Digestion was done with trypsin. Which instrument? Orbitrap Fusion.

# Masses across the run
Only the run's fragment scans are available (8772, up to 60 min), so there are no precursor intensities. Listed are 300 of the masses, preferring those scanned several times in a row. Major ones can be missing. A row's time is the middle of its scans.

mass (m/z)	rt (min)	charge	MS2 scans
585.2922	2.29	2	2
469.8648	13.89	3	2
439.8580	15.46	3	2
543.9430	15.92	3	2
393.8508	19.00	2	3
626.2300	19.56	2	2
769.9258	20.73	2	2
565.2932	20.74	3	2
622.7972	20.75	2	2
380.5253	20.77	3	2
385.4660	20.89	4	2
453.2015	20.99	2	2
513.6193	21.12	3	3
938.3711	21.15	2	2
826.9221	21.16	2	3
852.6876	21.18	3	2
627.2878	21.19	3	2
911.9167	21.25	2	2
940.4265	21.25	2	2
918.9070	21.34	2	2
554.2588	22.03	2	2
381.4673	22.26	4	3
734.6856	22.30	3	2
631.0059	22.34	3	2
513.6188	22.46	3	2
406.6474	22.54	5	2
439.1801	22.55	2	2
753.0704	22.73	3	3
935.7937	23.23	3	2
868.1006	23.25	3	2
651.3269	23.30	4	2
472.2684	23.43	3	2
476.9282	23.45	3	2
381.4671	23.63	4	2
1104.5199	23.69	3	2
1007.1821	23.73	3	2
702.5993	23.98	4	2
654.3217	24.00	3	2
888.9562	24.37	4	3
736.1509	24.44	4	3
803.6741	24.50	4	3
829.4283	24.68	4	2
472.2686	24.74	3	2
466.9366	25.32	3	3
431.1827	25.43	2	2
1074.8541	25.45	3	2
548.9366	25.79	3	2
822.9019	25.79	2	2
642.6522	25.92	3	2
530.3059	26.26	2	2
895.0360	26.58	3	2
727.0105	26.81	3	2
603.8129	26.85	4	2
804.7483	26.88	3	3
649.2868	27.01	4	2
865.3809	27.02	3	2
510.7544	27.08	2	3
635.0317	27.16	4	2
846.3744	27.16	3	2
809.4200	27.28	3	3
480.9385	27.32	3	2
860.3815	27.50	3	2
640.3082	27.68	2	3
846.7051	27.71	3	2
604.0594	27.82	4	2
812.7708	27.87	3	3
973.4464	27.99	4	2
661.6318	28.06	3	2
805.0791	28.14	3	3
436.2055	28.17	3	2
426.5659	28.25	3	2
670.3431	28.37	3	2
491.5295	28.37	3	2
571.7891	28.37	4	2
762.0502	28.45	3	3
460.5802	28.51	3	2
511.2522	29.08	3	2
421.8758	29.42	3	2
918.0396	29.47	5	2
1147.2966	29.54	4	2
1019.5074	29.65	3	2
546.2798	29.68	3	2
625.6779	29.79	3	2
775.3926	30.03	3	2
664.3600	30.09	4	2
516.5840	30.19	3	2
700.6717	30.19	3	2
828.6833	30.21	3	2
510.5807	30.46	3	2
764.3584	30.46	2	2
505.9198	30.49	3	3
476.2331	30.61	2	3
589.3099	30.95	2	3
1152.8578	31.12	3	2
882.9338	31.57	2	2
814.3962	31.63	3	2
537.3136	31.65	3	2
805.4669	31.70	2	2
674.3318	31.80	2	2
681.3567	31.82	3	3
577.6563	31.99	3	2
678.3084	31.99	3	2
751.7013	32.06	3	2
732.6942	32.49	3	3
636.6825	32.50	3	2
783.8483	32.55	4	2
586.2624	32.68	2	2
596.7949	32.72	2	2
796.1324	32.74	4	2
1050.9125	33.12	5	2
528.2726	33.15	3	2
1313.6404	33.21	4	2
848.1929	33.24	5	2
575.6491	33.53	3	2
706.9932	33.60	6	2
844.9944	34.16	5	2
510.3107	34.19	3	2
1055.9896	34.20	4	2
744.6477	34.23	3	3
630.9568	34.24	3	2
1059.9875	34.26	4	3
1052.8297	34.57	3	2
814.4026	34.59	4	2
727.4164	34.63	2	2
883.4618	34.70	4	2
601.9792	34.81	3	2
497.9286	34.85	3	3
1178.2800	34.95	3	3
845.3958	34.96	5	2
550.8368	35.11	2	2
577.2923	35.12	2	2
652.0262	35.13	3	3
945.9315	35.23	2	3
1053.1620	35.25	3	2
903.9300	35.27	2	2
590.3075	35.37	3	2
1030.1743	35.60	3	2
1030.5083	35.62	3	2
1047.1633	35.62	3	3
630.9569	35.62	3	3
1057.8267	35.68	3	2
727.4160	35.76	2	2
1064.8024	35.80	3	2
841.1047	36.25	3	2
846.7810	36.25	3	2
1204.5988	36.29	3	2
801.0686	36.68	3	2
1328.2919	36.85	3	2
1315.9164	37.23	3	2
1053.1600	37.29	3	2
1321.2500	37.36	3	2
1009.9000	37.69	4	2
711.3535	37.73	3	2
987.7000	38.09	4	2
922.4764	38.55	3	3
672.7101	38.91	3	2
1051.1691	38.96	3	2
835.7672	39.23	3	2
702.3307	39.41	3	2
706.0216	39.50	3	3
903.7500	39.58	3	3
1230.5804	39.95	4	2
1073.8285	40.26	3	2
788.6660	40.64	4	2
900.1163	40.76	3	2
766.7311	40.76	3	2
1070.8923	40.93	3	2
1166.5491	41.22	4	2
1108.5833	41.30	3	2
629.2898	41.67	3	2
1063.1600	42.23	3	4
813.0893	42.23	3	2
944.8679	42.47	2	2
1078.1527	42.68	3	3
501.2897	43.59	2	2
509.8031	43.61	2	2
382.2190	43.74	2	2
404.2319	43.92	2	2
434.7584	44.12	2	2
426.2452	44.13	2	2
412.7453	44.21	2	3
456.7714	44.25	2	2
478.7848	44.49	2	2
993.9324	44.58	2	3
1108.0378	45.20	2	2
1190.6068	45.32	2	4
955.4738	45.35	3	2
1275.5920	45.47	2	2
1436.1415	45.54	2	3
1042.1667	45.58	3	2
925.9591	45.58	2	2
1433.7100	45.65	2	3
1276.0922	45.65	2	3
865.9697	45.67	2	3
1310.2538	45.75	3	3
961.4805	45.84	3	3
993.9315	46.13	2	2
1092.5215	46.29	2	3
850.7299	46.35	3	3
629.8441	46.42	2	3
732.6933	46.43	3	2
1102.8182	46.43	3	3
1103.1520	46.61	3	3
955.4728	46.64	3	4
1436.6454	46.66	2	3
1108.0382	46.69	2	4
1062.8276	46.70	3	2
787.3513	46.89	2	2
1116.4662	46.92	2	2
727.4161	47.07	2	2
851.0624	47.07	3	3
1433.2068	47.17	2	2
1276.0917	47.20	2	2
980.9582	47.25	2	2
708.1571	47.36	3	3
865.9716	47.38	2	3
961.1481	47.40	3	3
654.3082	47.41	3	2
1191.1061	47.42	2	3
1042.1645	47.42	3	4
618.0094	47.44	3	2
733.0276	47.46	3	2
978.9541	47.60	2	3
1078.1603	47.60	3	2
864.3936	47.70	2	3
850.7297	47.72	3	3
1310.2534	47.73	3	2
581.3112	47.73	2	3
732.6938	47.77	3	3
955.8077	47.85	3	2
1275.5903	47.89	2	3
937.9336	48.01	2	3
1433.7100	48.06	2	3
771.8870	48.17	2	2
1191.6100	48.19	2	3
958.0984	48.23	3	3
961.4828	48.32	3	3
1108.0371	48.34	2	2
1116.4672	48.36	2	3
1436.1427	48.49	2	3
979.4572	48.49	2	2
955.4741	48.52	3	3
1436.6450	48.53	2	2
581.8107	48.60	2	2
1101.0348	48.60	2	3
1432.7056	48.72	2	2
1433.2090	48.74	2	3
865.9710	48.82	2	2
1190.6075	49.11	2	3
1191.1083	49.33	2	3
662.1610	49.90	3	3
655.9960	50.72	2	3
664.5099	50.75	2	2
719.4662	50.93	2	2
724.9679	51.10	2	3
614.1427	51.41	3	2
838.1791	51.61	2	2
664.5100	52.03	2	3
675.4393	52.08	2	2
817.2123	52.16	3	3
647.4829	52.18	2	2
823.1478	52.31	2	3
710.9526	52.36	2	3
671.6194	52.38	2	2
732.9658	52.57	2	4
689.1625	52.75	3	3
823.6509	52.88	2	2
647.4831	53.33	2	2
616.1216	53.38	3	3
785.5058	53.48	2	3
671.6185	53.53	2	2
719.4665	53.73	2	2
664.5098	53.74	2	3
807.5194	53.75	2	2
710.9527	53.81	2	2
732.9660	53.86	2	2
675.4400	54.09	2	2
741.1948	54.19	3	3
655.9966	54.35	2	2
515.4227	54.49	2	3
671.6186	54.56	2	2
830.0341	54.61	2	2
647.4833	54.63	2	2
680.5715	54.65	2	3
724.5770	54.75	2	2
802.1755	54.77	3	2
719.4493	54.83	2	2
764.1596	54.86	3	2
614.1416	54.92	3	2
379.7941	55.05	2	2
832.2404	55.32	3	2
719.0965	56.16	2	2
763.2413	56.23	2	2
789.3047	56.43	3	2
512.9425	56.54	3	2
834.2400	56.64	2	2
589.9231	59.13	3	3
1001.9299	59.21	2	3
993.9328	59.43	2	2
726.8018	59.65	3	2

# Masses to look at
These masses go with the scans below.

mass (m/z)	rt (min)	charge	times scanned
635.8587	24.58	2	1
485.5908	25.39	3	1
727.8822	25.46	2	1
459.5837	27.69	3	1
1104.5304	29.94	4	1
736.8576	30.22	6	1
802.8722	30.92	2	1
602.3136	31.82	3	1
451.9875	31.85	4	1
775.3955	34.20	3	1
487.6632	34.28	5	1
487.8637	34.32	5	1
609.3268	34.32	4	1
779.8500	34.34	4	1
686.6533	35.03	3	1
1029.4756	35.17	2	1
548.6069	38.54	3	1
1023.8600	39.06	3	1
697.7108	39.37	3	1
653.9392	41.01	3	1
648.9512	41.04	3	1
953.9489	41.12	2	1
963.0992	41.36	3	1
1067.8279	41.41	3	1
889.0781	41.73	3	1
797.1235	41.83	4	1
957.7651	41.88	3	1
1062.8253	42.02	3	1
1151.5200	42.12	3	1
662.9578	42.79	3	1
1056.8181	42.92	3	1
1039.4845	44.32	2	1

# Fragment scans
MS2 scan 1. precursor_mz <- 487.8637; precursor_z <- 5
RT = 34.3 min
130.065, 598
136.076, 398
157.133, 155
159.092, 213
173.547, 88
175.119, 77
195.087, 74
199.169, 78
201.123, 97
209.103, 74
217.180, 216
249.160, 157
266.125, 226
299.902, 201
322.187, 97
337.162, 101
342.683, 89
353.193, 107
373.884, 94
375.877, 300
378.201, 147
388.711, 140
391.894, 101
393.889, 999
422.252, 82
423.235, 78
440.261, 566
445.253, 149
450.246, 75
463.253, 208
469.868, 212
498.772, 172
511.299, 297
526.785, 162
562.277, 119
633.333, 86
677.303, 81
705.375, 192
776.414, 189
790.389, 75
Explained peaks:
  175.119 y1 +R
  440.261 y4 +PPA
  511.299 y5 +A
  705.375 y7 +GH
  353.193 y7++
  776.414 y8 +A
  388.711 y8++
  445.253 y9++ +L
  526.785 y10++ +Y
  322.187 b3 +LAH
  450.246 b4 +Q
  342.683 b6++ +PH
  378.201 b7++ +A
  463.253 b9++ +LG
  498.772 b10++ +A
  422.252 y4-H2O
  423.235 y4-NH3
  633.333 b12-H2O++
  157.133 a2
  195.087 GH internal
  201.123 TV internal
  209.103 AH internal
  266.125 HQ internal
  337.162 AHQ internal
  136.076 immonium Y
  159.092 immonium W
Ranked matches:
- LAHQPHALGAWTVYLAGHAPPAR as its M+1 isotope, very high

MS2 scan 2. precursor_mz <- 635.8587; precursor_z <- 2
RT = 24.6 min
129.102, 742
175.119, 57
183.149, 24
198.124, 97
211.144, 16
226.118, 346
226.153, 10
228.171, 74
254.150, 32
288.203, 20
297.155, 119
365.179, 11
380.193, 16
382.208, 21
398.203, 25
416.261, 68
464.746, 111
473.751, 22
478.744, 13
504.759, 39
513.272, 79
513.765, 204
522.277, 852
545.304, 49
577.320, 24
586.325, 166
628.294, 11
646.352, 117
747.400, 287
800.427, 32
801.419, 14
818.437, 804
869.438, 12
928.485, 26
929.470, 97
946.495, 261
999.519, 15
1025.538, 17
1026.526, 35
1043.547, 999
Explained peaks:
  175.119 y1 +R
  288.203 y2 +L
  416.261 y3 +Q
  545.304 y4 +E
  646.352 y5 +T
  747.400 y6 +T
  818.437 y7 +A
  946.495 y8 +Q
  473.751 y8++
  1043.547 y9 +P
  522.277 y9++
  586.325 y10++ +K
  228.171 b2 +VK
  800.427 y7-H2O
  928.485 y8-H2O
  929.470 y8-NH3
  464.746 y8-H2O++
  1025.538 y9-H2O
  1026.526 y9-NH3
  513.272 y9-H2O++
  513.765 y9-NH3++
  577.320 y10-H2O++
  211.144 b2-NH3
  254.150 b5-NH3++
  198.124 PQ-CO internal
  226.118 PQ internal
  226.153 KP internal
  297.155 PQA internal
  398.203 PQAT internal
  628.294 PQATTE internal
Ranked matches:
- VKPQATTEQLR, very high

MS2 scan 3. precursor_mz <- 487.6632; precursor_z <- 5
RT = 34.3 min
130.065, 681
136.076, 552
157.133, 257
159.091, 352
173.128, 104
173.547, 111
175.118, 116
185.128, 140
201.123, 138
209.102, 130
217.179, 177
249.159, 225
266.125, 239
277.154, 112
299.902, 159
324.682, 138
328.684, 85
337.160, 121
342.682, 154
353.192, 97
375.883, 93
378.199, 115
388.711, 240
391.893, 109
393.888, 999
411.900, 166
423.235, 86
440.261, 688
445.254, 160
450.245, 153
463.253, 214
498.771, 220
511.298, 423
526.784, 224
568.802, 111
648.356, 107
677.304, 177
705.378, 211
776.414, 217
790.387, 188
Explained peaks:
  175.118 y1 +R
  440.261 y4 +PPA
  511.298 y5 +A
  648.356 y6 +H
  324.682 y6++
  705.378 y7 +G
  353.192 y7++
  776.414 y8 +A
  388.711 y8++
  445.254 y9++ +L
  526.784 y10++ +Y
  185.128 b2 +LA
  450.245 b4 +HQ
  342.682 b6++ +PH
  378.199 b7++ +A
  463.253 b9++ +LG
  498.771 b10++ +A
  423.235 y4-NH3
  157.133 a2
  173.128 TV-CO internal
  201.123 TV internal
  209.102 AH internal
  249.159 YL-CO internal
  266.125 HQ internal
  277.154 YL internal
  337.160 AHQ internal
  136.076 immonium Y
  159.091 immonium W
Ranked matches:
- LAHQPHALGAWTVYLAGHAPPAR, very high

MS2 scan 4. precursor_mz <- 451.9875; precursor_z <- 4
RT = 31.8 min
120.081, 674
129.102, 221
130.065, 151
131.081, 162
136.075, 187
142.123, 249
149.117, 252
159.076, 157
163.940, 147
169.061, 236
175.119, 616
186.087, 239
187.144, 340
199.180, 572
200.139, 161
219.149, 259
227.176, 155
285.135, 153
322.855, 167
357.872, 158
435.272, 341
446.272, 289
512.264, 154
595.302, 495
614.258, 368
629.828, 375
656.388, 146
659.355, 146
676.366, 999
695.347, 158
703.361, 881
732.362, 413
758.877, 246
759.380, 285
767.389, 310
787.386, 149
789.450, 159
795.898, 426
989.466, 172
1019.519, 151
Explained peaks:
  175.119 y1 +R
  435.272 y3 +LF
  595.302 y4 +C(+57.02)
  732.362 y5 +H
  989.466 y7 +EQ
  629.828 y9++ +IR
  703.361 y10++ +F
  767.389 y11++ +Q
  795.898 y12++ +G
  758.877 y11-NH3++
  787.386 y12-NH3++
  187.144 a2
  131.081 TG-CO internal
  159.076 TG internal
  186.087 GQ internal
  120.081 immonium F
  759.380 y11-NH3++ M+1
Ranked matches:
- LTGQFIREQHC(+57.02)LFR, very high

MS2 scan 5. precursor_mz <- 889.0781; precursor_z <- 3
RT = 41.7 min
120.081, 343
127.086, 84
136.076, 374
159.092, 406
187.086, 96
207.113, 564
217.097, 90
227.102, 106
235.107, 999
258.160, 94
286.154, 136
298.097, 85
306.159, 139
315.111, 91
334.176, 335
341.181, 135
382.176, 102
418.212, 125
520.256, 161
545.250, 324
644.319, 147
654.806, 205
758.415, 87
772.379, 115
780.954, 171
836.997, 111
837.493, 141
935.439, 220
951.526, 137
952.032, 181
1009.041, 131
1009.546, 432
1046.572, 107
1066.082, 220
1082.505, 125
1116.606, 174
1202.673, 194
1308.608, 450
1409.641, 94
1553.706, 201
Explained peaks:
  545.250 y4
  644.319 y5 +V
  772.379 y6 +Q
  935.439 y7 +Y
  1082.505 y8 +F
  1308.608 y10 +PE
  654.806 y10++
  1409.641 y11 +T
  1553.706 y13 +GS
  235.107 b2 +YA
  334.176 b3 +V
  520.256 b4 +W
  217.097 b2-H2O
  207.113 a2
  227.102 PE internal
  258.160 VW-CO internal
  286.154 VW internal
  298.097 C(+57.02)H internal
  120.081 immonium F
  136.076 immonium Y
  159.092 immonium W
Ranked matches:
- YAVWFGGSMLGSTPEFYQVC(+57.02)HTK, very high

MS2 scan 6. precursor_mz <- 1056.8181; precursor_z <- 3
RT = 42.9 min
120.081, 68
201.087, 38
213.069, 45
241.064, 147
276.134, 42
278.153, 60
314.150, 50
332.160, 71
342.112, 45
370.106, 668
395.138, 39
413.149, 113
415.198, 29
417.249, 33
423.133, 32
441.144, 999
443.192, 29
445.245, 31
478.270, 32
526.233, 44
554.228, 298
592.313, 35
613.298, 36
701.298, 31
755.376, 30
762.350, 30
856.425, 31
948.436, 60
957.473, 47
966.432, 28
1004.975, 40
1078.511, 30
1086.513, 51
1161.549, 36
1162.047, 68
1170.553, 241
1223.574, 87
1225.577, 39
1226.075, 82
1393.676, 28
Explained peaks:
  278.153 y2 +MK
  478.270 y4 +SI
  592.313 y5 +N
  755.376 y6 +Y
  856.425 y7 +T
  957.473 y8 +T
  1086.513 y9 +E
  1223.574 y10 +H
  1393.676 y12 +GI
  948.436 y17++
  1004.975 y18++ +L
  1078.511 y19++ +F
  1170.553 y21++ +PS
  241.064 b2 +C(+39.99)P
  370.106 b3 +E
  441.144 b4 +A
  554.228 b5 +L
  701.298 b6 +F
  1161.549 y21-H2O++
  1162.047 y21-NH3++
  1225.577 y22-H2O++
  1226.075 y22-NH3++
  423.133 b4-H2O
  213.069 a2
  342.112 a3
  413.149 a4
  526.233 a5
  201.087 EA internal
  276.134 FQ internal
  314.150 PSF-H2O internal
  332.160 PSF internal
  445.245 PSFL internal
  120.081 immonium F
Ranked matches:
- C(+39.99)PEALFQPSFLGMEANGIHETTYNSIMK, moderate

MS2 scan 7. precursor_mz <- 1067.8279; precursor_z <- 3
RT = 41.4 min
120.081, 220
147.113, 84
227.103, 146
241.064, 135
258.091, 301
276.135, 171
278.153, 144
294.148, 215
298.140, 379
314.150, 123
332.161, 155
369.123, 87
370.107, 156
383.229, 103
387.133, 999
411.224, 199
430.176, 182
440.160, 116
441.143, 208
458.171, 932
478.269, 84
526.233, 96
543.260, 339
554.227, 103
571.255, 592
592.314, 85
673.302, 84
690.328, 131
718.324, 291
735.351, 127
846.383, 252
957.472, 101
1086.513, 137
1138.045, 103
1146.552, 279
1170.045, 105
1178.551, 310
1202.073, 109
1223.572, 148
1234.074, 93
Explained peaks:
  147.113 y1 +K
  278.153 y2 +M
  478.269 y4 +SI
  592.314 y5 +N
  957.472 y8 +TTY
  1086.513 y9 +E
  1223.572 y10 +H
  1178.551 y21++
  258.091 b2 +C(+57.02)P
  387.133 b3 +E
  458.171 b4 +A
  571.255 b5 +L
  718.324 b6 +F
  846.383 b7 +Q
  1146.552 y21-CH4SO++
  1170.045 y21-NH3++
  1234.074 y22-NH3++
  369.123 b3-H2O
  440.160 b4-H2O
  430.176 a4
  543.260 a5
  690.328 a6
  227.103 PE internal
  276.135 FQ internal
  298.140 PEA internal
  314.150 PSF-H2O internal
  332.161 PSF internal
  411.224 PEAL internal
  120.081 immonium F
Ranked matches:
- C(+57.02)PEALFQPSFLGM(+15.99)EANGIHETTYNSIMK, high

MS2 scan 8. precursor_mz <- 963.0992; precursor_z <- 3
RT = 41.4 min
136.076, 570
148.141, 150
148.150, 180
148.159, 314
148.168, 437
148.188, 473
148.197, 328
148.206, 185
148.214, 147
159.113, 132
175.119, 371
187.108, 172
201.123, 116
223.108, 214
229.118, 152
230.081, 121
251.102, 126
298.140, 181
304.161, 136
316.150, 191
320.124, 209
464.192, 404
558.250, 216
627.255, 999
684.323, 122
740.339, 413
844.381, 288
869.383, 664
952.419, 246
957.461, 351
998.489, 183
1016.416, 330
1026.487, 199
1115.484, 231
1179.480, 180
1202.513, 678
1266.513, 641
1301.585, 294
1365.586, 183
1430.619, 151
Explained peaks:
  175.119 y1 +R
  304.161 y2 +E
  464.192 y3 +C(+57.02)
  627.255 y4 +Y
  740.339 y5 +I
  869.383 y6 +E
  1016.416 y7 +M(+15.99)
  1179.480 y8 +Y
  1266.513 y9 +S
  1365.586 y10 +V
  187.108 b2 +VS
  316.150 b3 +E
  558.250 b5 +NQ
  844.381 b8 +SAQ
  957.461 b9 +L
  952.419 y7-CH4SO
  1115.484 y8-CH4SO
  1202.513 y9-CH4SO
  1301.585 y10-CH4SO
  1430.619 y11-CH4SO
  298.140 b3-H2O
  1026.487 b10-H2O
  159.113 a2
  201.123 LS internal
  223.108 SY-CO internal
  229.118 VE internal
  251.102 SY internal
  136.076 immonium Y
Ranked matches:
- VSENQSAQLSYSVEVSYM(+15.99)EIYC(+57.02)ER, very high

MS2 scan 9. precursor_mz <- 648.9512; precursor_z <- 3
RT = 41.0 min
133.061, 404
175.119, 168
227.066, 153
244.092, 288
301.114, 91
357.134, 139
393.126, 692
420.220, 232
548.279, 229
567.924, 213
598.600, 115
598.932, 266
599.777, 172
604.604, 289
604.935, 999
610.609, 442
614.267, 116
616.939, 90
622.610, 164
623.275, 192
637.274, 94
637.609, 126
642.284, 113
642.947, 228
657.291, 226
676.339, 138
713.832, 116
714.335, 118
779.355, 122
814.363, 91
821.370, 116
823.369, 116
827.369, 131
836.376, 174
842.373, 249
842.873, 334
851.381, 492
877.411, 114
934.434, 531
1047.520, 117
Explained peaks:
  175.119 y1 +R
  420.220 y4 +SAS
  548.279 y5 +Q
  676.339 y6 +Q
  877.411 y9 +GGS
  934.434 y10 +G
  1047.520 y11 +I
  657.291 y13++ +D(+37.95)L
  713.832 y14++ +L
  779.355 y15++ +M
  851.381 y17++ +GS
  567.924 y17+++
  610.609 y18+++ +Q
  244.092 b2 +DQ
  301.114 b3 +G
  814.363 y16-NH3++
  842.373 y17-H2O++
  842.873 y17-NH3++
  227.066 b2-NH3
  642.947 prec-H2O+++
  714.335 y14++ M+1
Ranked matches:
- DQGSMLDLIGGGSQQSASR and a calcium ion in place of two protons (+37.947 Da), position not fixed by the fragments, high

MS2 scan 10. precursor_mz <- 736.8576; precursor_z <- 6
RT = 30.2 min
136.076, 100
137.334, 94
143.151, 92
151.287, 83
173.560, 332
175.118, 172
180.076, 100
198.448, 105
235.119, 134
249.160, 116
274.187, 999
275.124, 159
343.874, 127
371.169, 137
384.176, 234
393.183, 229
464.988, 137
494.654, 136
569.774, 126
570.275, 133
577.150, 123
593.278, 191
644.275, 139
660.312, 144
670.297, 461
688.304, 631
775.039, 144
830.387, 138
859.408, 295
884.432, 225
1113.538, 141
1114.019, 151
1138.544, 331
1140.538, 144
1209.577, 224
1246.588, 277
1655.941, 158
Explained peaks:
  175.118 y1 +R
  274.187 y2 +V
  1138.544 y9
  569.774 y9++
  1209.577 y10 +A
  859.408 y14++
  775.039 y19+++
  688.304 b7
  393.183 b8++ +P
  670.297 b7-H2O
  384.176 b8-H2O++
  660.312 a7
  235.119 PH internal
  275.124 HH internal
  136.076 immonium Y
  570.275 y9++ M+1
Ranked matches:
- ASFHSGTPPPFGGASHLYIPAPPHHHPHHHAPQQHQMDVR as its M+1 isotope, low

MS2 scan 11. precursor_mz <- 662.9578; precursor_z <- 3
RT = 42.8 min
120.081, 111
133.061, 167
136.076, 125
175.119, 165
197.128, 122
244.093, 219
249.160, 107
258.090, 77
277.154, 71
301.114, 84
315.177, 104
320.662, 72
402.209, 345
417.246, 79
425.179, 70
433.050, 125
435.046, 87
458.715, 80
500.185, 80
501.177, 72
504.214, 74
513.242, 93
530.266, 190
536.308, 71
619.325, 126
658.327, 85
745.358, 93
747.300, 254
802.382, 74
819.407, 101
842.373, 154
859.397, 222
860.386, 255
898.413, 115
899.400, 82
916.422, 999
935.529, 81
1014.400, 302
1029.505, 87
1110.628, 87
Against scan 9, this peptide measures about 42.02 Da heavier. Recurring here: that scan's b2, b3 and y1.
Explained peaks:
  175.119 y1 +R
  500.185 y4 +SAS(+79.97)
  1014.400 y10
  244.093 b2 +DQ
  301.114 b3 +G
  747.300 b7
  860.386 b8 +L
  315.177 y3-H3PO4
  402.209 y4-H3PO4
  530.266 y5-H3PO4
  658.327 y6-H3PO4
  745.358 y7-H3PO4
  802.382 y8-H3PO4
  859.397 y9-H3PO4
  916.422 y10-H3PO4
  458.715 y10-H3PO4++
  1029.505 y11-H3PO4
  501.177 b5-H2O
  842.373 b8-H2O
Ranked matches:
- DQGSMLDLIGGGSQQSAS(+79.97)R, high
- DQGSMLDLIGGGSQQS(+79.97)ASR, very low

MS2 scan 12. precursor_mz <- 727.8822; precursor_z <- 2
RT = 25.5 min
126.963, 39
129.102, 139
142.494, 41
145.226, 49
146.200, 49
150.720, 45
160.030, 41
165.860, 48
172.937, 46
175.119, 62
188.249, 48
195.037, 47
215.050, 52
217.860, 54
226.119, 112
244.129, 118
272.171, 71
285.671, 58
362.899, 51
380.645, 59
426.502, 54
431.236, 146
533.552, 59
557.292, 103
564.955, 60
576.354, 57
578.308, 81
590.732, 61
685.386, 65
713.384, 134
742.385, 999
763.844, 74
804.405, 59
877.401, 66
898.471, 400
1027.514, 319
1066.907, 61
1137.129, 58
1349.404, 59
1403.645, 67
Explained peaks:
  175.119 y1 +R
  431.236 y3 +QQ
  742.385 y6 +PVD
  898.471 y8 +GV
  1027.514 y9 +E
  578.308 y10++ +K
  557.292 b5
  713.384 b7 +GV
  685.386 a7
  244.129 DK internal
Ranked matches:
- IADKEGVPVDQQR, very high

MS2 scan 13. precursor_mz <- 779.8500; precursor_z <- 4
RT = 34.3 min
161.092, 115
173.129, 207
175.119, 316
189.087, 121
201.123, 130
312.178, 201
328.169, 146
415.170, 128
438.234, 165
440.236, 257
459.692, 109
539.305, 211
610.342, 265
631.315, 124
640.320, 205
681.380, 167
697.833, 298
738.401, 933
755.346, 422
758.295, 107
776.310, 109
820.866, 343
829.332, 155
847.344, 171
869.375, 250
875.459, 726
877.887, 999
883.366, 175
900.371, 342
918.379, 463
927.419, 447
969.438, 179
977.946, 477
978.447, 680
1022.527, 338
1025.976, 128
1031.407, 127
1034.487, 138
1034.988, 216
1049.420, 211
Explained peaks: none
Ranked matches: unassigned

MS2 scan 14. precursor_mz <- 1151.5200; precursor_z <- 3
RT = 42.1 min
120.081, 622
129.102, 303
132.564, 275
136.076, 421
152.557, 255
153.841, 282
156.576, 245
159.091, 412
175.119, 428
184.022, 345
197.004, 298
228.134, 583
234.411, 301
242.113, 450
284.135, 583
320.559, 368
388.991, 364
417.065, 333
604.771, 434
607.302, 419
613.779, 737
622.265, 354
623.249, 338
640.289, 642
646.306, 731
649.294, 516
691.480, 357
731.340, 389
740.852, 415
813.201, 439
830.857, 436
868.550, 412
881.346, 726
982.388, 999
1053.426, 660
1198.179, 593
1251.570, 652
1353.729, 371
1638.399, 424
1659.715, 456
Explained peaks:
  175.119 y1 +R
  622.265 y5
  881.346 y8 +GSD
  982.388 y9 +T
  1053.426 y10 +A
  1659.715 y16
  613.779 b11++
  649.294 b12++ +A
  604.771 b11-H2O++
  640.289 b12-H2O++
  740.852 b14-NH3++
  242.113 PSG internal
  120.081 immonium F
Ranked matches:
- QTFPGHESDINAVTFFPSGFAFATGSDDATC(+57.02)R as its M+2 isotope, high

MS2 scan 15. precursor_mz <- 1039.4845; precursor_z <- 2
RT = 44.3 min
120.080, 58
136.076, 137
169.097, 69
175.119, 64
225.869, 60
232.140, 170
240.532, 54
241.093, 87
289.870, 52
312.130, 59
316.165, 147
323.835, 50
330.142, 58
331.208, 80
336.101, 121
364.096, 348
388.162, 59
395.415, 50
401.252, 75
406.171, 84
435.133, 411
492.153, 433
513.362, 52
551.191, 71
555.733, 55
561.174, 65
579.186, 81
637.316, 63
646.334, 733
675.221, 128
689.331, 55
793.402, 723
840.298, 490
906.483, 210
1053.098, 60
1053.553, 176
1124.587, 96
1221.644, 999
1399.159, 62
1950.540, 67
Explained peaks:
  175.119 y1 +R
  232.140 y2 +G
  331.208 y3 +V
  646.334 y6 +PSM
  793.402 y7 +F
  906.483 y8 +I
  1053.553 y9 +F
  1124.587 y10 +A
  1221.644 y11 +P
  840.298 b8-NH3
  169.097 PA internal
  316.165 FPA internal
  330.142 AGSN internal
  406.171 GSNF internal
  120.080 immonium F
  136.076 immonium Y
Ranked matches:
- C(+57.02)GYAGSNFPAFIFPSMVGR, very high

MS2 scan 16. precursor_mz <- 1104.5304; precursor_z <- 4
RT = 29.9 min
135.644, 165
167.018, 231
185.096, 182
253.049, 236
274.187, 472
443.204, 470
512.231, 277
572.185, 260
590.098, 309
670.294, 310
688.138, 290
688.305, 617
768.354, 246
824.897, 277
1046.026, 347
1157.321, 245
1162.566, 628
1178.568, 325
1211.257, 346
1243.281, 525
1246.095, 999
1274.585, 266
Explained peaks:
  274.187 y2 +VR
  1246.095 y21++
  1178.568 y31+++
  1243.281 y33+++ +PP
  443.204 b4
  688.305 b7 +SGT
  768.354 b16++
  824.897 b17++ +L
  670.294 b7-H2O
Ranked matches:
- ASFHSGTPPPFGGASHLYIPAPPHHHPHHHAPQQHQMDVR, low

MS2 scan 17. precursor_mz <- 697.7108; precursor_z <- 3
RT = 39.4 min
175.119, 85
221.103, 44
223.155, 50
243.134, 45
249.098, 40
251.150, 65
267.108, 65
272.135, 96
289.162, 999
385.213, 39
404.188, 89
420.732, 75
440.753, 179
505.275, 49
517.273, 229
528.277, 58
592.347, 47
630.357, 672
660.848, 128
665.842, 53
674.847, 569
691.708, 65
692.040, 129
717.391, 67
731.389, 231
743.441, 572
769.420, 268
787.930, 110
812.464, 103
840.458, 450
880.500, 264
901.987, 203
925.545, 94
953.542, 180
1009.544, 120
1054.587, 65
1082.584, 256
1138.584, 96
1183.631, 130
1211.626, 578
Explained peaks:
  175.119 y1 +R
  289.162 y2 +N
  404.188 y3 +D
  517.273 y4 +L
  630.357 y5 +I
  743.441 y6 +L
  880.500 y7 +H
  440.753 y7++
  1009.544 y8 +E
  505.275 y8++
  1138.584 y9 +E
  528.277 b4
  769.420 b7 +LGA
  385.213 b7++
  840.458 b8 +A
  420.732 b8++
  953.542 b9 +L
  1082.584 b10 +E
  1211.626 b11 +E
  674.847 b12++ +H
  731.389 b13++ +L
  787.930 b14++ +I
  901.987 b16++ +LD
  272.135 y2-NH3
  665.842 b12-H2O++
  812.464 a8
  925.545 a9
  1054.587 a10
  1183.631 a11
  691.708 prec-H2O+++
  692.040 prec-NH3+++
  223.155 HL-CO internal
  243.134 LE internal
  249.098 EH-H2O internal
  251.150 HL internal
  267.108 EH internal
Ranked matches:
- RLEELGAALEEHLILDNR, very high

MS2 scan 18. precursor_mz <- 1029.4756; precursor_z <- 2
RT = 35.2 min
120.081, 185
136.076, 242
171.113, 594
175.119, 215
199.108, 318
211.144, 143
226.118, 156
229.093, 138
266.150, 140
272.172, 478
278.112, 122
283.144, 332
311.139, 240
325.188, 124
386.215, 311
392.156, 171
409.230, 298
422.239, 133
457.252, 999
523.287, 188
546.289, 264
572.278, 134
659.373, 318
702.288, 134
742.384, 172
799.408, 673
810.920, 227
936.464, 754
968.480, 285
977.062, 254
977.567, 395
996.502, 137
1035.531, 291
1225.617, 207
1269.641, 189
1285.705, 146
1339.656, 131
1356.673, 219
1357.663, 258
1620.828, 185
Explained peaks:
  175.119 y1 +R
  386.215 y3 +PN
  457.252 y4 +A
  572.278 y5 +D
  742.384 y7 +GL
  799.408 y8 +G
  936.464 y9 +H
  1035.531 y10 +V
  1269.641 y12 +SF
  1356.673 y13 +S
  311.139 b2 +FY
  702.288 b5 +NNY
  283.144 a2
  171.113 GL internal
  229.093 NN internal
  278.112 YN internal
  392.156 YNN internal
  120.081 immonium F
  136.076 immonium Y
Ranked matches:
- FYNNYSSFVHGGLDAPNR, very high

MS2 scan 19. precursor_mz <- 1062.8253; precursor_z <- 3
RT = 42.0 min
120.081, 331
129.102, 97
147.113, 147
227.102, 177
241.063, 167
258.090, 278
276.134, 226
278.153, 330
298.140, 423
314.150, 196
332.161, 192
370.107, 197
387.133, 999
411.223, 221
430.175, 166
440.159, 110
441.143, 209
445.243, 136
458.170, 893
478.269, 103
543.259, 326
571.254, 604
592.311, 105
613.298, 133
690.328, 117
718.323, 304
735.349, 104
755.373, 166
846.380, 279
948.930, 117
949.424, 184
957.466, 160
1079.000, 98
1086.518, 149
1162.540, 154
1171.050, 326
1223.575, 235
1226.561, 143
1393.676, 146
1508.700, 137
Compared with scan 7, the neutral mass is about 15.01 Da lighter. Shared peaks include scan 7's b7, y1, y2, y4, y5, y8, y9 and y10. Shifted by that mass, divided by the ion's charge: that scan's y21++ to 1171.050.
Explained peaks:
  147.113 y1 +K
  278.153 y2 +M
  478.269 y4 +SI
  592.311 y5 +N
  755.373 y6 +Y
  957.466 y8 +TT
  1086.518 y9 +E
  1223.575 y10 +H
  1393.676 y12 +GI
  1508.700 y13 +N(+0.98)
  948.930 y17++
  1079.000 y19++ +FL
  1171.050 y21++ +PS
  258.090 b2 +C(+57.02)P
  387.133 b3 +E
  458.170 b4 +A
  571.254 b5 +L
  718.323 b6 +F
  846.380 b7 +Q
  129.102 y1-H2O
  1162.540 y21-NH3++
  1226.561 y22-NH3++
  440.159 b4-H2O
  430.175 a4
  543.259 a5
  690.328 a6
  227.102 PE internal
  276.134 FQ internal
  298.140 PEA internal
  314.150 PSF-H2O internal
  332.161 PSF internal
  411.223 PEAL internal
  445.243 PSFL internal
  120.081 immonium F
  949.424 y17++ M+1
Ranked matches:
- C(+57.02)PEALFQPSFLGMEAN(+0.98)GIHETTYNSIMK, very high

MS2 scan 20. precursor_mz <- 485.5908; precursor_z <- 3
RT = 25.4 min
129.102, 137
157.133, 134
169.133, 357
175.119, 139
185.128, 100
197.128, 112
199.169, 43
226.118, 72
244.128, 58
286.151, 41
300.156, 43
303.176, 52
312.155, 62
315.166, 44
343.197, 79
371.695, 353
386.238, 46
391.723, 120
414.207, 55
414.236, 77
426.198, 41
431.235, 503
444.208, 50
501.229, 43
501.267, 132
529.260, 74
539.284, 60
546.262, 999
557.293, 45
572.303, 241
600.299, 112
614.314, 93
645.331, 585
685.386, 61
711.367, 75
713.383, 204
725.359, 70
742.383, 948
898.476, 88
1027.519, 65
Same neutral mass as scan 12, in a different charge state and at about the same time. Recurring here: scan 12's b5, b7, y1, y3, y6, y8 and y9.
Explained peaks:
  175.119 y1 +R
  303.176 y2 +Q
  431.235 y3 +Q
  546.262 y4 +D
  645.331 y5 +V
  742.383 y6 +P
  371.695 y6++
  898.476 y8 +GV
  1027.519 y9 +E
  185.128 b2 +IA
  300.156 b3 +D
  557.293 b5 +KE
  614.314 b6 +G
  713.383 b7 +V
  286.151 y2-NH3
  414.207 y3-NH3
  725.359 y6-NH3
  539.284 b5-H2O
  157.133 a2
  685.386 a7
  169.133 VP-CO internal
  197.128 VP internal
  244.128 DK internal
  312.155 PVD internal
  315.166 ADK internal
  414.236 KEGV internal
  444.208 ADKE internal
Ranked matches:
- IADKEGVPVDQQR, very high

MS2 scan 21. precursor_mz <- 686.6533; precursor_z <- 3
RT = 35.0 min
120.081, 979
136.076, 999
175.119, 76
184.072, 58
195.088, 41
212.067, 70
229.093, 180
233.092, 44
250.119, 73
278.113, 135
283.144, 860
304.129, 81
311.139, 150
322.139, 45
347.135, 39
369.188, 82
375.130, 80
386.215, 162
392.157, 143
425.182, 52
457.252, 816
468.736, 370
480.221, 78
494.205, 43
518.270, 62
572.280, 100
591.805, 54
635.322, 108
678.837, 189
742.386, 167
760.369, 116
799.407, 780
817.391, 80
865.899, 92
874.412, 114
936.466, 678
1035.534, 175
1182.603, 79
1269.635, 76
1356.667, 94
The same neutral mass as scan 18, at another charge and at about the same time. Recurring here: that scan's y4, y5, y7, y8, y9, y10, y12 and y13.
Explained peaks:
  175.119 y1 +R
  386.215 y3 +PN
  457.252 y4 +A
  572.280 y5 +D
  742.386 y7 +GL
  799.407 y8 +G
  936.466 y9 +H
  468.736 y9++
  1035.534 y10 +V
  518.270 y10++
  1182.603 y11 +F
  591.805 y11++
  1269.635 y12 +S
  635.322 y12++
  1356.667 y13 +S
  678.837 y13++
  760.369 y14++ +Y
  817.391 y15++ +N
  874.412 y16++ +N
  311.139 b2 +FY
  425.182 b3 +N
  369.188 y3-NH3
  865.899 y16-NH3++
  283.144 a2
  195.088 HG internal
  229.093 NN internal
  250.119 YN-CO internal
  278.113 YN internal
  304.129 SSF-H2O internal
  322.139 SSF internal
  392.157 YNN internal
  120.081 immonium F
  136.076 immonium Y
Ranked matches:
- FYNNYSSFVHGGLDAPNR, very high

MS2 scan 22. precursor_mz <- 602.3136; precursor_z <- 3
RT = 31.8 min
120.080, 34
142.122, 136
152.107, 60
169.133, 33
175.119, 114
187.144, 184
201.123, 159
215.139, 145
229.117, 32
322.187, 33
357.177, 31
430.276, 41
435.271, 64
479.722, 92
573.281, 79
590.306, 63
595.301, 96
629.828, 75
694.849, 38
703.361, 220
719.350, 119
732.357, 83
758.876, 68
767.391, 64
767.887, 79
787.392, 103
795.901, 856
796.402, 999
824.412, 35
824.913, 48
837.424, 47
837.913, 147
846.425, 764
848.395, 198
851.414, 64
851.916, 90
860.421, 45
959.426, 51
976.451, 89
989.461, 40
Same neutral mass as scan 4, at another charge and at about the same time. Recurring here: scan 4's y3, y4, y5, y7, y9++, y10++, y11++ and y12++.
Explained peaks:
  175.119 y1 +R
  322.187 y2 +F
  435.271 y3 +L
  595.301 y4 +C(+57.02)
  732.357 y5 +H
  860.421 y6 +Q
  989.461 y7 +E
  573.281 y8++ +R
  629.828 y9++ +I
  703.361 y10++ +F
  767.391 y11++ +Q
  795.901 y12++ +G
  846.425 y13++ +T
  215.139 b2 +LT
  694.849 y10-NH3++
  758.876 y11-NH3++
  787.392 y12-NH3++
  837.424 y13-H2O++
  837.913 y13-NH3++
  187.144 a2
  120.080 immonium F
  767.887 y11++ M+1
  796.402 y12++ M+1
Ranked matches:
- LTGQFIREQHC(+57.02)LFR, very high

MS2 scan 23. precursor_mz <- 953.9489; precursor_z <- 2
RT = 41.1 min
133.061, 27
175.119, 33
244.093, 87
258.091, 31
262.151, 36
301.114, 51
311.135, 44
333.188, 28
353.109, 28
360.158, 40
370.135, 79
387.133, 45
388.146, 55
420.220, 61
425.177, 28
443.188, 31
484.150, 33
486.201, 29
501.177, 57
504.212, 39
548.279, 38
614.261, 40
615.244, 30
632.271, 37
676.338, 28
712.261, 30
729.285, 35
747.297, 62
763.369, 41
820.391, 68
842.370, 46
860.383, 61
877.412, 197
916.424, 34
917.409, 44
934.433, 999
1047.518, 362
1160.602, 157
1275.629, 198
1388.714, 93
Against scan 9, the neutral mass is about 37.95 Da lighter. Recurring here: scan 9's b3, y1, y4, y5, y6, y9, y10 and y11.
Explained peaks:
  175.119 y1 +R
  262.151 y2 +S
  333.188 y3 +A
  420.220 y4 +S
  548.279 y5 +Q
  676.338 y6 +Q
  763.369 y7 +S
  820.391 y8 +G
  877.412 y9 +G
  934.433 y10 +G
  1047.518 y11 +I
  1160.602 y12 +L
  1275.629 y13 +D
  1388.714 y14 +L
  244.093 b2 +DQ
  301.114 b3 +G
  388.146 b4 +S
  632.271 b6 +ML
  747.297 b7 +D
  860.383 b8 +L
  916.424 y10-H2O
  917.409 y10-NH3
  370.135 b4-H2O
  501.177 b5-H2O
  614.261 b6-H2O
  615.244 b6-NH3
  729.285 b7-H2O
  842.370 b8-H2O
  360.158 MLD internal
Ranked matches:
- DQGSMLDLIGGGSQQSASR, very high

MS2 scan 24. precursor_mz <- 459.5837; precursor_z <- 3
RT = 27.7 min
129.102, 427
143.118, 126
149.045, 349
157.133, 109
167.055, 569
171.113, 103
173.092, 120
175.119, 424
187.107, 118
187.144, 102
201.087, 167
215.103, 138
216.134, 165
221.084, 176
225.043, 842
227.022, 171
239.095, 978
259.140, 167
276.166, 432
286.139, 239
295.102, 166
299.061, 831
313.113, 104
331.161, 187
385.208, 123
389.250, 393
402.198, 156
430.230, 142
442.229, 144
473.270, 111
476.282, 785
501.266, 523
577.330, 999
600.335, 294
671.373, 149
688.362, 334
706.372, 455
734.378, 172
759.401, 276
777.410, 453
Explained peaks:
  175.119 y1 +R
  276.166 y2 +T
  389.250 y3 +L
  476.282 y4 +S
  577.330 y5 +T
  706.372 y6 +E
  777.410 y7 +A
  216.134 b2 +SK
  331.161 b3 +D
  430.230 b4 +V
  501.266 b5 +A
  600.335 b6 +V
  671.373 b7 +A
  259.140 y2-NH3
  688.362 y6-H2O
  759.401 y7-H2O
  442.229 b9-H2O++
  473.270 a5
  143.118 VA-CO internal
  171.113 VA internal
  173.092 AE-CO internal
  187.107 DV-CO internal
  201.087 AE internal
  215.103 DV internal
  286.139 DVA internal
  385.208 DVAV internal
Ranked matches:
- SKDVAVAETSLTR, very high

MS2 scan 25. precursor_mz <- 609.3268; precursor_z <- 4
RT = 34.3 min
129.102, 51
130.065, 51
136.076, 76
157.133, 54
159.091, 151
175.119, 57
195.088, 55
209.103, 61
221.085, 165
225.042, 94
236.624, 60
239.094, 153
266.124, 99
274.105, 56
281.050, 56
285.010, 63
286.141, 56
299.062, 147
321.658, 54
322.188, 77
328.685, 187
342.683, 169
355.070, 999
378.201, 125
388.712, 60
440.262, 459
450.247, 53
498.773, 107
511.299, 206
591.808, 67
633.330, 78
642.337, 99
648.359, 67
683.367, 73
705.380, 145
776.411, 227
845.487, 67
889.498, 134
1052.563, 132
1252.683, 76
Same neutral mass as scan 3, at another charge and at about the same time. Shared peaks include scan 3's b10++, y1, y4, y5, y6, y7, y8 and y8++.
Explained peaks:
  175.119 y1 +R
  440.262 y4 +PPA
  511.299 y5 +A
  648.359 y6 +H
  705.380 y7 +G
  776.411 y8 +A
  388.712 y8++
  889.498 y9 +L
  1052.563 y10 +Y
  1252.683 y12 +TV
  322.188 b3 +LAH
  450.247 b4 +Q
  342.683 b6++ +PH
  378.201 b7++ +A
  498.773 b10++ +LGA
  591.808 b11++ +W
  642.337 b12++ +T
  633.330 b12-H2O++
  157.133 a2
  195.088 GH internal
  209.103 AH internal
  266.124 HQ internal
  136.076 immonium Y
  159.091 immonium W
Ranked matches:
- LAHQPHALGAWTVYLAGHAPPAR, very high

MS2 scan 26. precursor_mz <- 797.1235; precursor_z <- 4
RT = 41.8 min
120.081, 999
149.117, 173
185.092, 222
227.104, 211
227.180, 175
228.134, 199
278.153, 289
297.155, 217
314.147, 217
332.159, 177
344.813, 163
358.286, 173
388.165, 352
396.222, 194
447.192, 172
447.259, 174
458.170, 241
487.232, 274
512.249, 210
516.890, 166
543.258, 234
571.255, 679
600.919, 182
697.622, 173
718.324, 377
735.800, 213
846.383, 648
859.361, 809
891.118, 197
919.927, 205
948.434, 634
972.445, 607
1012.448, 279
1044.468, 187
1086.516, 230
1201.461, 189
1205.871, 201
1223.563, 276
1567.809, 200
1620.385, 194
Against scan 19, this peptide measures about 0.99 Da lighter. Recurring here: that scan's b4, b5, b6, b7, y2, y9 and y10. Shifted by that mass, divided by the ion's charge: scan 19's y17++ to 948.434.
Explained peaks:
  278.153 y2 +MK
  1086.516 y9
  1223.563 y10 +H
  919.927 y16++
  948.434 y17++ +G
  458.170 b4
  571.255 b5 +L
  718.324 b6 +F
  846.383 b7 +Q
  1012.448 b9-H2O
  543.258 a5
  185.092 PS internal
  227.104 PE internal
  332.159 PSF internal
  120.081 immonium F
Ranked matches:
- C(+57.02)PEALFQPSFLGMEANGIHETTYNSIMK, high

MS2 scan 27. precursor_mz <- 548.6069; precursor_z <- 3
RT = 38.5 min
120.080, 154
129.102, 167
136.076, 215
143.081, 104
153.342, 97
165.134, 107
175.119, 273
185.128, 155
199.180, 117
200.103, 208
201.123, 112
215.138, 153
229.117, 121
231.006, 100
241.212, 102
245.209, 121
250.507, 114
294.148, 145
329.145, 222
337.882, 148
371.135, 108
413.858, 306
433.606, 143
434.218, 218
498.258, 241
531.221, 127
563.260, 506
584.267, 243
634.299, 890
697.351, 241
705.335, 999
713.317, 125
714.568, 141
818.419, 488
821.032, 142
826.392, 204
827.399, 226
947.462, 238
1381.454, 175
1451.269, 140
Explained peaks:
  175.119 y1 +R
  434.218 y3 +QM
  563.260 y4 +E
  634.299 y5 +A
  705.335 y6 +A
  818.419 y7 +I
  947.462 y8 +E
  200.103 b2 +AQ
  329.145 b3 +E
  584.267 b6 +PSA
  697.351 b7 +L
  826.392 b8 +E
  143.081 AA internal
  185.128 AL internal
  498.258 PSALE internal
Ranked matches:
- AQEPSALEIAAEQMR, very high

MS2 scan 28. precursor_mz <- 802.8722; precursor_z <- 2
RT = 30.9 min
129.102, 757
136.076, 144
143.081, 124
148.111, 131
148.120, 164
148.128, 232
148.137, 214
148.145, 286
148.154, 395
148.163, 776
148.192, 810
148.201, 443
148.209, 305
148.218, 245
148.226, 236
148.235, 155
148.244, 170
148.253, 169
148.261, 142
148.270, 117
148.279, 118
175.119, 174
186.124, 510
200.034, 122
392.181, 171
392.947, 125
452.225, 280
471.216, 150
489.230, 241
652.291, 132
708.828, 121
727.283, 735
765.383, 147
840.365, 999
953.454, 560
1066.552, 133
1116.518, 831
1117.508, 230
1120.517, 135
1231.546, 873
Explained peaks:
  175.119 y1 +R
  452.225 y3 +YN
  727.283 y5 +C(+57.02)D
  840.365 y6 +L
  953.454 y7 +L
  1116.518 y8 +Y
  1231.546 y9 +D
  708.828 y11++ +GK
  489.230 b5
  652.291 b6 +Y
  765.383 b7 +L
  471.216 b5-H2O
  186.124 GK internal
  392.181 DYL internal
  136.076 immonium Y
Ranked matches:
- STGKDYLLC(+57.02)DYNR, very high

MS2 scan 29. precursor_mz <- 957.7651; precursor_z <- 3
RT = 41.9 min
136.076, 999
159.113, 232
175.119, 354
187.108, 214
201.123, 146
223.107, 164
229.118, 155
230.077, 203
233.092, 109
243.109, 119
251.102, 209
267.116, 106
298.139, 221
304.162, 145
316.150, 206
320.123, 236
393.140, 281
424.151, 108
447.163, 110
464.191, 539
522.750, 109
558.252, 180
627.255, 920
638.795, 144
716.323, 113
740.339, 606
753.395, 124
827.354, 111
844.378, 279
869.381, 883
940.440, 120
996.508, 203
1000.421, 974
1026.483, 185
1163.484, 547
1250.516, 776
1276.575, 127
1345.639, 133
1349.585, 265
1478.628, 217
Against scan 8, the neutral mass is about 16.00 Da lighter. Recurring here: that scan's b5, b8, y1, y2, y3, y4, y5 and y6. Shifted by that mass: scan 8's y7 to 1000.421, y8 to 1163.484, y9 to 1250.516, y10 to 1349.585.
Explained peaks:
  175.119 y1 +R
  304.162 y2 +E
  464.191 y3 +C(+57.02)
  627.255 y4 +Y
  740.339 y5 +I
  869.381 y6 +E
  1000.421 y7 +M
  1163.484 y8 +Y
  1250.516 y9 +S
  1349.585 y10 +V
  1478.628 y11 +E
  187.108 b2 +VS
  316.150 b3 +E
  558.252 b5 +NQ
  716.323 b7 +SA
  844.378 b8 +Q
  447.163 y3-NH3
  298.139 b3-H2O
  827.354 b8-NH3
  940.440 b9-NH3
  1026.483 b10-H2O
  1276.575 b12-H2O
  159.113 a2
  201.123 LS internal
  223.107 SY-CO internal
  229.118 VE internal
  233.092 SY-H2O internal
  243.109 NQ internal
  251.102 SY internal
  424.151 YME internal
  136.076 immonium Y
Ranked matches:
- VSENQSAQLSYSVEVSYMEIYC(+57.02)ER, very high

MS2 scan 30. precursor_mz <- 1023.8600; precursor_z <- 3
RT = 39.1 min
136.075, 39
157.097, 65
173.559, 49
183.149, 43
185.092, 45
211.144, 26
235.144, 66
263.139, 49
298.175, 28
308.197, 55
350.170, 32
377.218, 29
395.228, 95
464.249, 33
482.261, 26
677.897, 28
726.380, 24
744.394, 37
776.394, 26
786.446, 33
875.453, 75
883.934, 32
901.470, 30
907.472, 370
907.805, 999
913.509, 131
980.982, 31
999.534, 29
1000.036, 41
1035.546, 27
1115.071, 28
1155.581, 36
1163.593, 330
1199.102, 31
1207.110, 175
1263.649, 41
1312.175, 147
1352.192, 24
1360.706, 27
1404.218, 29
Explained peaks:
  786.446 y7
  677.897 y12++
  913.509 y16++
  999.534 y18++ +GD
  1115.071 y20++ +C(+57.02)A
  1163.593 y21++ +P
  1207.110 y22++ +S
  1263.649 y23++ +L
  1312.175 y24++ +P
  1360.706 y25++ +P
  907.472 y25+++
  1404.218 y26++ +S
  263.139 b2 +VY
  350.170 b3 +S
  744.394 b7
  1352.192 y25-NH3++
  726.380 b7-H2O
  235.144 a2
  298.175 PLS internal
  308.197 PPL internal
  395.228 SPPL internal
  136.075 immonium Y
  907.805 y25+++ M+1
  1000.036 y18++ M+1
Ranked matches:
- VYSPPLSPC(+57.02)AGDTQLERPTTLPSSLLNR, high

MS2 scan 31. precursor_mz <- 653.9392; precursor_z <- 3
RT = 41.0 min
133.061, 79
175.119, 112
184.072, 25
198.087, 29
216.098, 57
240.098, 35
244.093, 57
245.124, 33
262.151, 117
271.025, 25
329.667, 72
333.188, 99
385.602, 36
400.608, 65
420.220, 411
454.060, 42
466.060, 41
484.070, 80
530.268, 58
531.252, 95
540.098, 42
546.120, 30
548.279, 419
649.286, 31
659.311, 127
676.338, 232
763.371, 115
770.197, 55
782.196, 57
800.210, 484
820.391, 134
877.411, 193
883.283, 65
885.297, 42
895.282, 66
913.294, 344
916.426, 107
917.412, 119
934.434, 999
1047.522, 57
Compared with scan 23, the neutral mass is about 52.91 Da heavier. The peaks in common include that scan's y4, y5, y6, y7, y8, y9, y10 and y11. Moved by the same mass: that scan's b7 to 800.210, b8 to 913.294.
Explained peaks:
  175.119 y1 +R
  262.151 y2 +S
  333.188 y3 +A
  420.220 y4 +S
  548.279 y5 +Q
  676.338 y6 +Q
  763.371 y7 +S
  820.391 y8 +G
  877.411 y9 +G
  934.434 y10 +G
  1047.522 y11 +I
  244.093 b2 +DQ
  800.210 b7
  913.294 b8 +L
  245.124 y2-NH3
  530.268 y5-H2O
  531.252 y5-NH3
  659.311 y6-NH3
  329.667 y6-H2O++
  916.426 y10-H2O
  917.412 y10-NH3
  782.196 b7-H2O
  895.282 b8-H2O
  216.098 a2
  885.297 a8
Ranked matches:
- DQGSMLDLIGGGSQQSASR with an iron(III) ion in place of three protons (+52.911 Da); the site is not settled, high

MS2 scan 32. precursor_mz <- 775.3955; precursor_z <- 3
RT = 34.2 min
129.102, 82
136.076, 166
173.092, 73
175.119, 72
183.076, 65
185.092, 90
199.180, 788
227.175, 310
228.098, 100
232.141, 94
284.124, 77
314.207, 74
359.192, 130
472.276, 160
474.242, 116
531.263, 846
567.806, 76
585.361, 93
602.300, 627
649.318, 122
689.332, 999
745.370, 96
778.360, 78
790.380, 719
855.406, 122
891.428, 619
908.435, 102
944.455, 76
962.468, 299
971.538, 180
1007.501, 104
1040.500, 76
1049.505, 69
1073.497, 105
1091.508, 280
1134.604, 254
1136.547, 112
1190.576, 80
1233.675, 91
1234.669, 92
Explained peaks:
  175.119 y1 +R
  232.141 y2 +G
  474.242 y4 +NQ
  531.263 y5 +G
  602.300 y6 +A
  689.332 y7 +S
  790.380 y8 +T
  891.428 y9 +T
  962.468 y10 +A
  1091.508 y11 +E
  1190.576 y12 +V
  1049.505 y20++
  227.175 b2 +LI
  314.207 b3 +S
  472.276 b5 +SA
  585.361 b6 +I
  971.538 b9 +KEE
  1134.604 b10 +Y
  567.806 b10++
  1233.675 b11 +V
  944.455 y10-H2O
  1073.497 y11-H2O
  1040.500 y20-H2O++
  199.180 a2
  173.092 AT internal
  359.192 ISSA internal
  136.076 immonium Y
  1234.669 b11 M+1
Ranked matches:
- LISSAIKEEYVEATTSAGNQGR, very high

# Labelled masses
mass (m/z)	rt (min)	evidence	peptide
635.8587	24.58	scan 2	VKPQATTEQLR
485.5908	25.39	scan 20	IADKEGVPVDQQR
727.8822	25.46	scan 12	IADKEGVPVDQQR
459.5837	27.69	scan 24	SKDVAVAETSLTR
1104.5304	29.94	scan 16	ASFHSGTPPPFGGASHLYIPAPPHHHPHHHAPQQHQMDVR (uncertain)
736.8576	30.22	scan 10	ASFHSGTPPPFGGASHLYIPAPPHHHPHHHAPQQHQMDVR as its M+1 isotope (uncertain)
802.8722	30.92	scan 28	STGKDYLLC(+57.02)DYNR
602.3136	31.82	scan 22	LTGQFIREQHC(+57.02)LFR
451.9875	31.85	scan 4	LTGQFIREQHC(+57.02)LFR
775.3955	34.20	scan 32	LISSAIKEEYVEATTSAGNQGR
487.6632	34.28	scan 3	LAHQPHALGAWTVYLAGHAPPAR
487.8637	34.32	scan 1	LAHQPHALGAWTVYLAGHAPPAR as its M+1 isotope
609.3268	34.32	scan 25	LAHQPHALGAWTVYLAGHAPPAR
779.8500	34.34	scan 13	no label
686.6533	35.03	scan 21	FYNNYSSFVHGGLDAPNR
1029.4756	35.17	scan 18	FYNNYSSFVHGGLDAPNR
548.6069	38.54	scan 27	AQEPSALEIAAEQMR
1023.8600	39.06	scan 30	VYSPPLSPC(+57.02)AGDTQLERPTTLPSSLLNR
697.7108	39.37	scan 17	RLEELGAALEEHLILDNR
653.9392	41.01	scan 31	DQGSMLDLIGGGSQQSASR and an iron(III) ion in place of three protons (+52.911 Da), position not fixed by the fragments
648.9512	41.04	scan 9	DQGSMLDLIGGGSQQSASR + a calcium ion in place of two protons (+37.947 Da) (site open)
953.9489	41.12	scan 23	DQGSMLDLIGGGSQQSASR
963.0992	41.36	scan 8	VSENQSAQLSYSVEVSYM(+15.99)EIYC(+57.02)ER
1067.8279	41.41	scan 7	C(+57.02)PEALFQPSFLGM(+15.99)EANGIHETTYNSIMK
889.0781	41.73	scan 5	YAVWFGGSMLGSTPEFYQVC(+57.02)HTK
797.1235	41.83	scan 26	C(+57.02)PEALFQPSFLGMEANGIHETTYNSIMK
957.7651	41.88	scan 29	VSENQSAQLSYSVEVSYMEIYC(+57.02)ER
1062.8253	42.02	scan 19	C(+57.02)PEALFQPSFLGMEAN(+0.98)GIHETTYNSIMK
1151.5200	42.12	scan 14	QTFPGHESDINAVTFFPSGFAFATGSDDATC(+57.02)R as its M+2 isotope
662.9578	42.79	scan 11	DQGSMLDLIGGGSQQSAS(+79.97)R (site uncertain)
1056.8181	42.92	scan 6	C(+39.99)PEALFQPSFLGMEANGIHETTYNSIMK (uncertain)
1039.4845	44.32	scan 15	C(+57.02)GYAGSNFPAFIFPSMVGR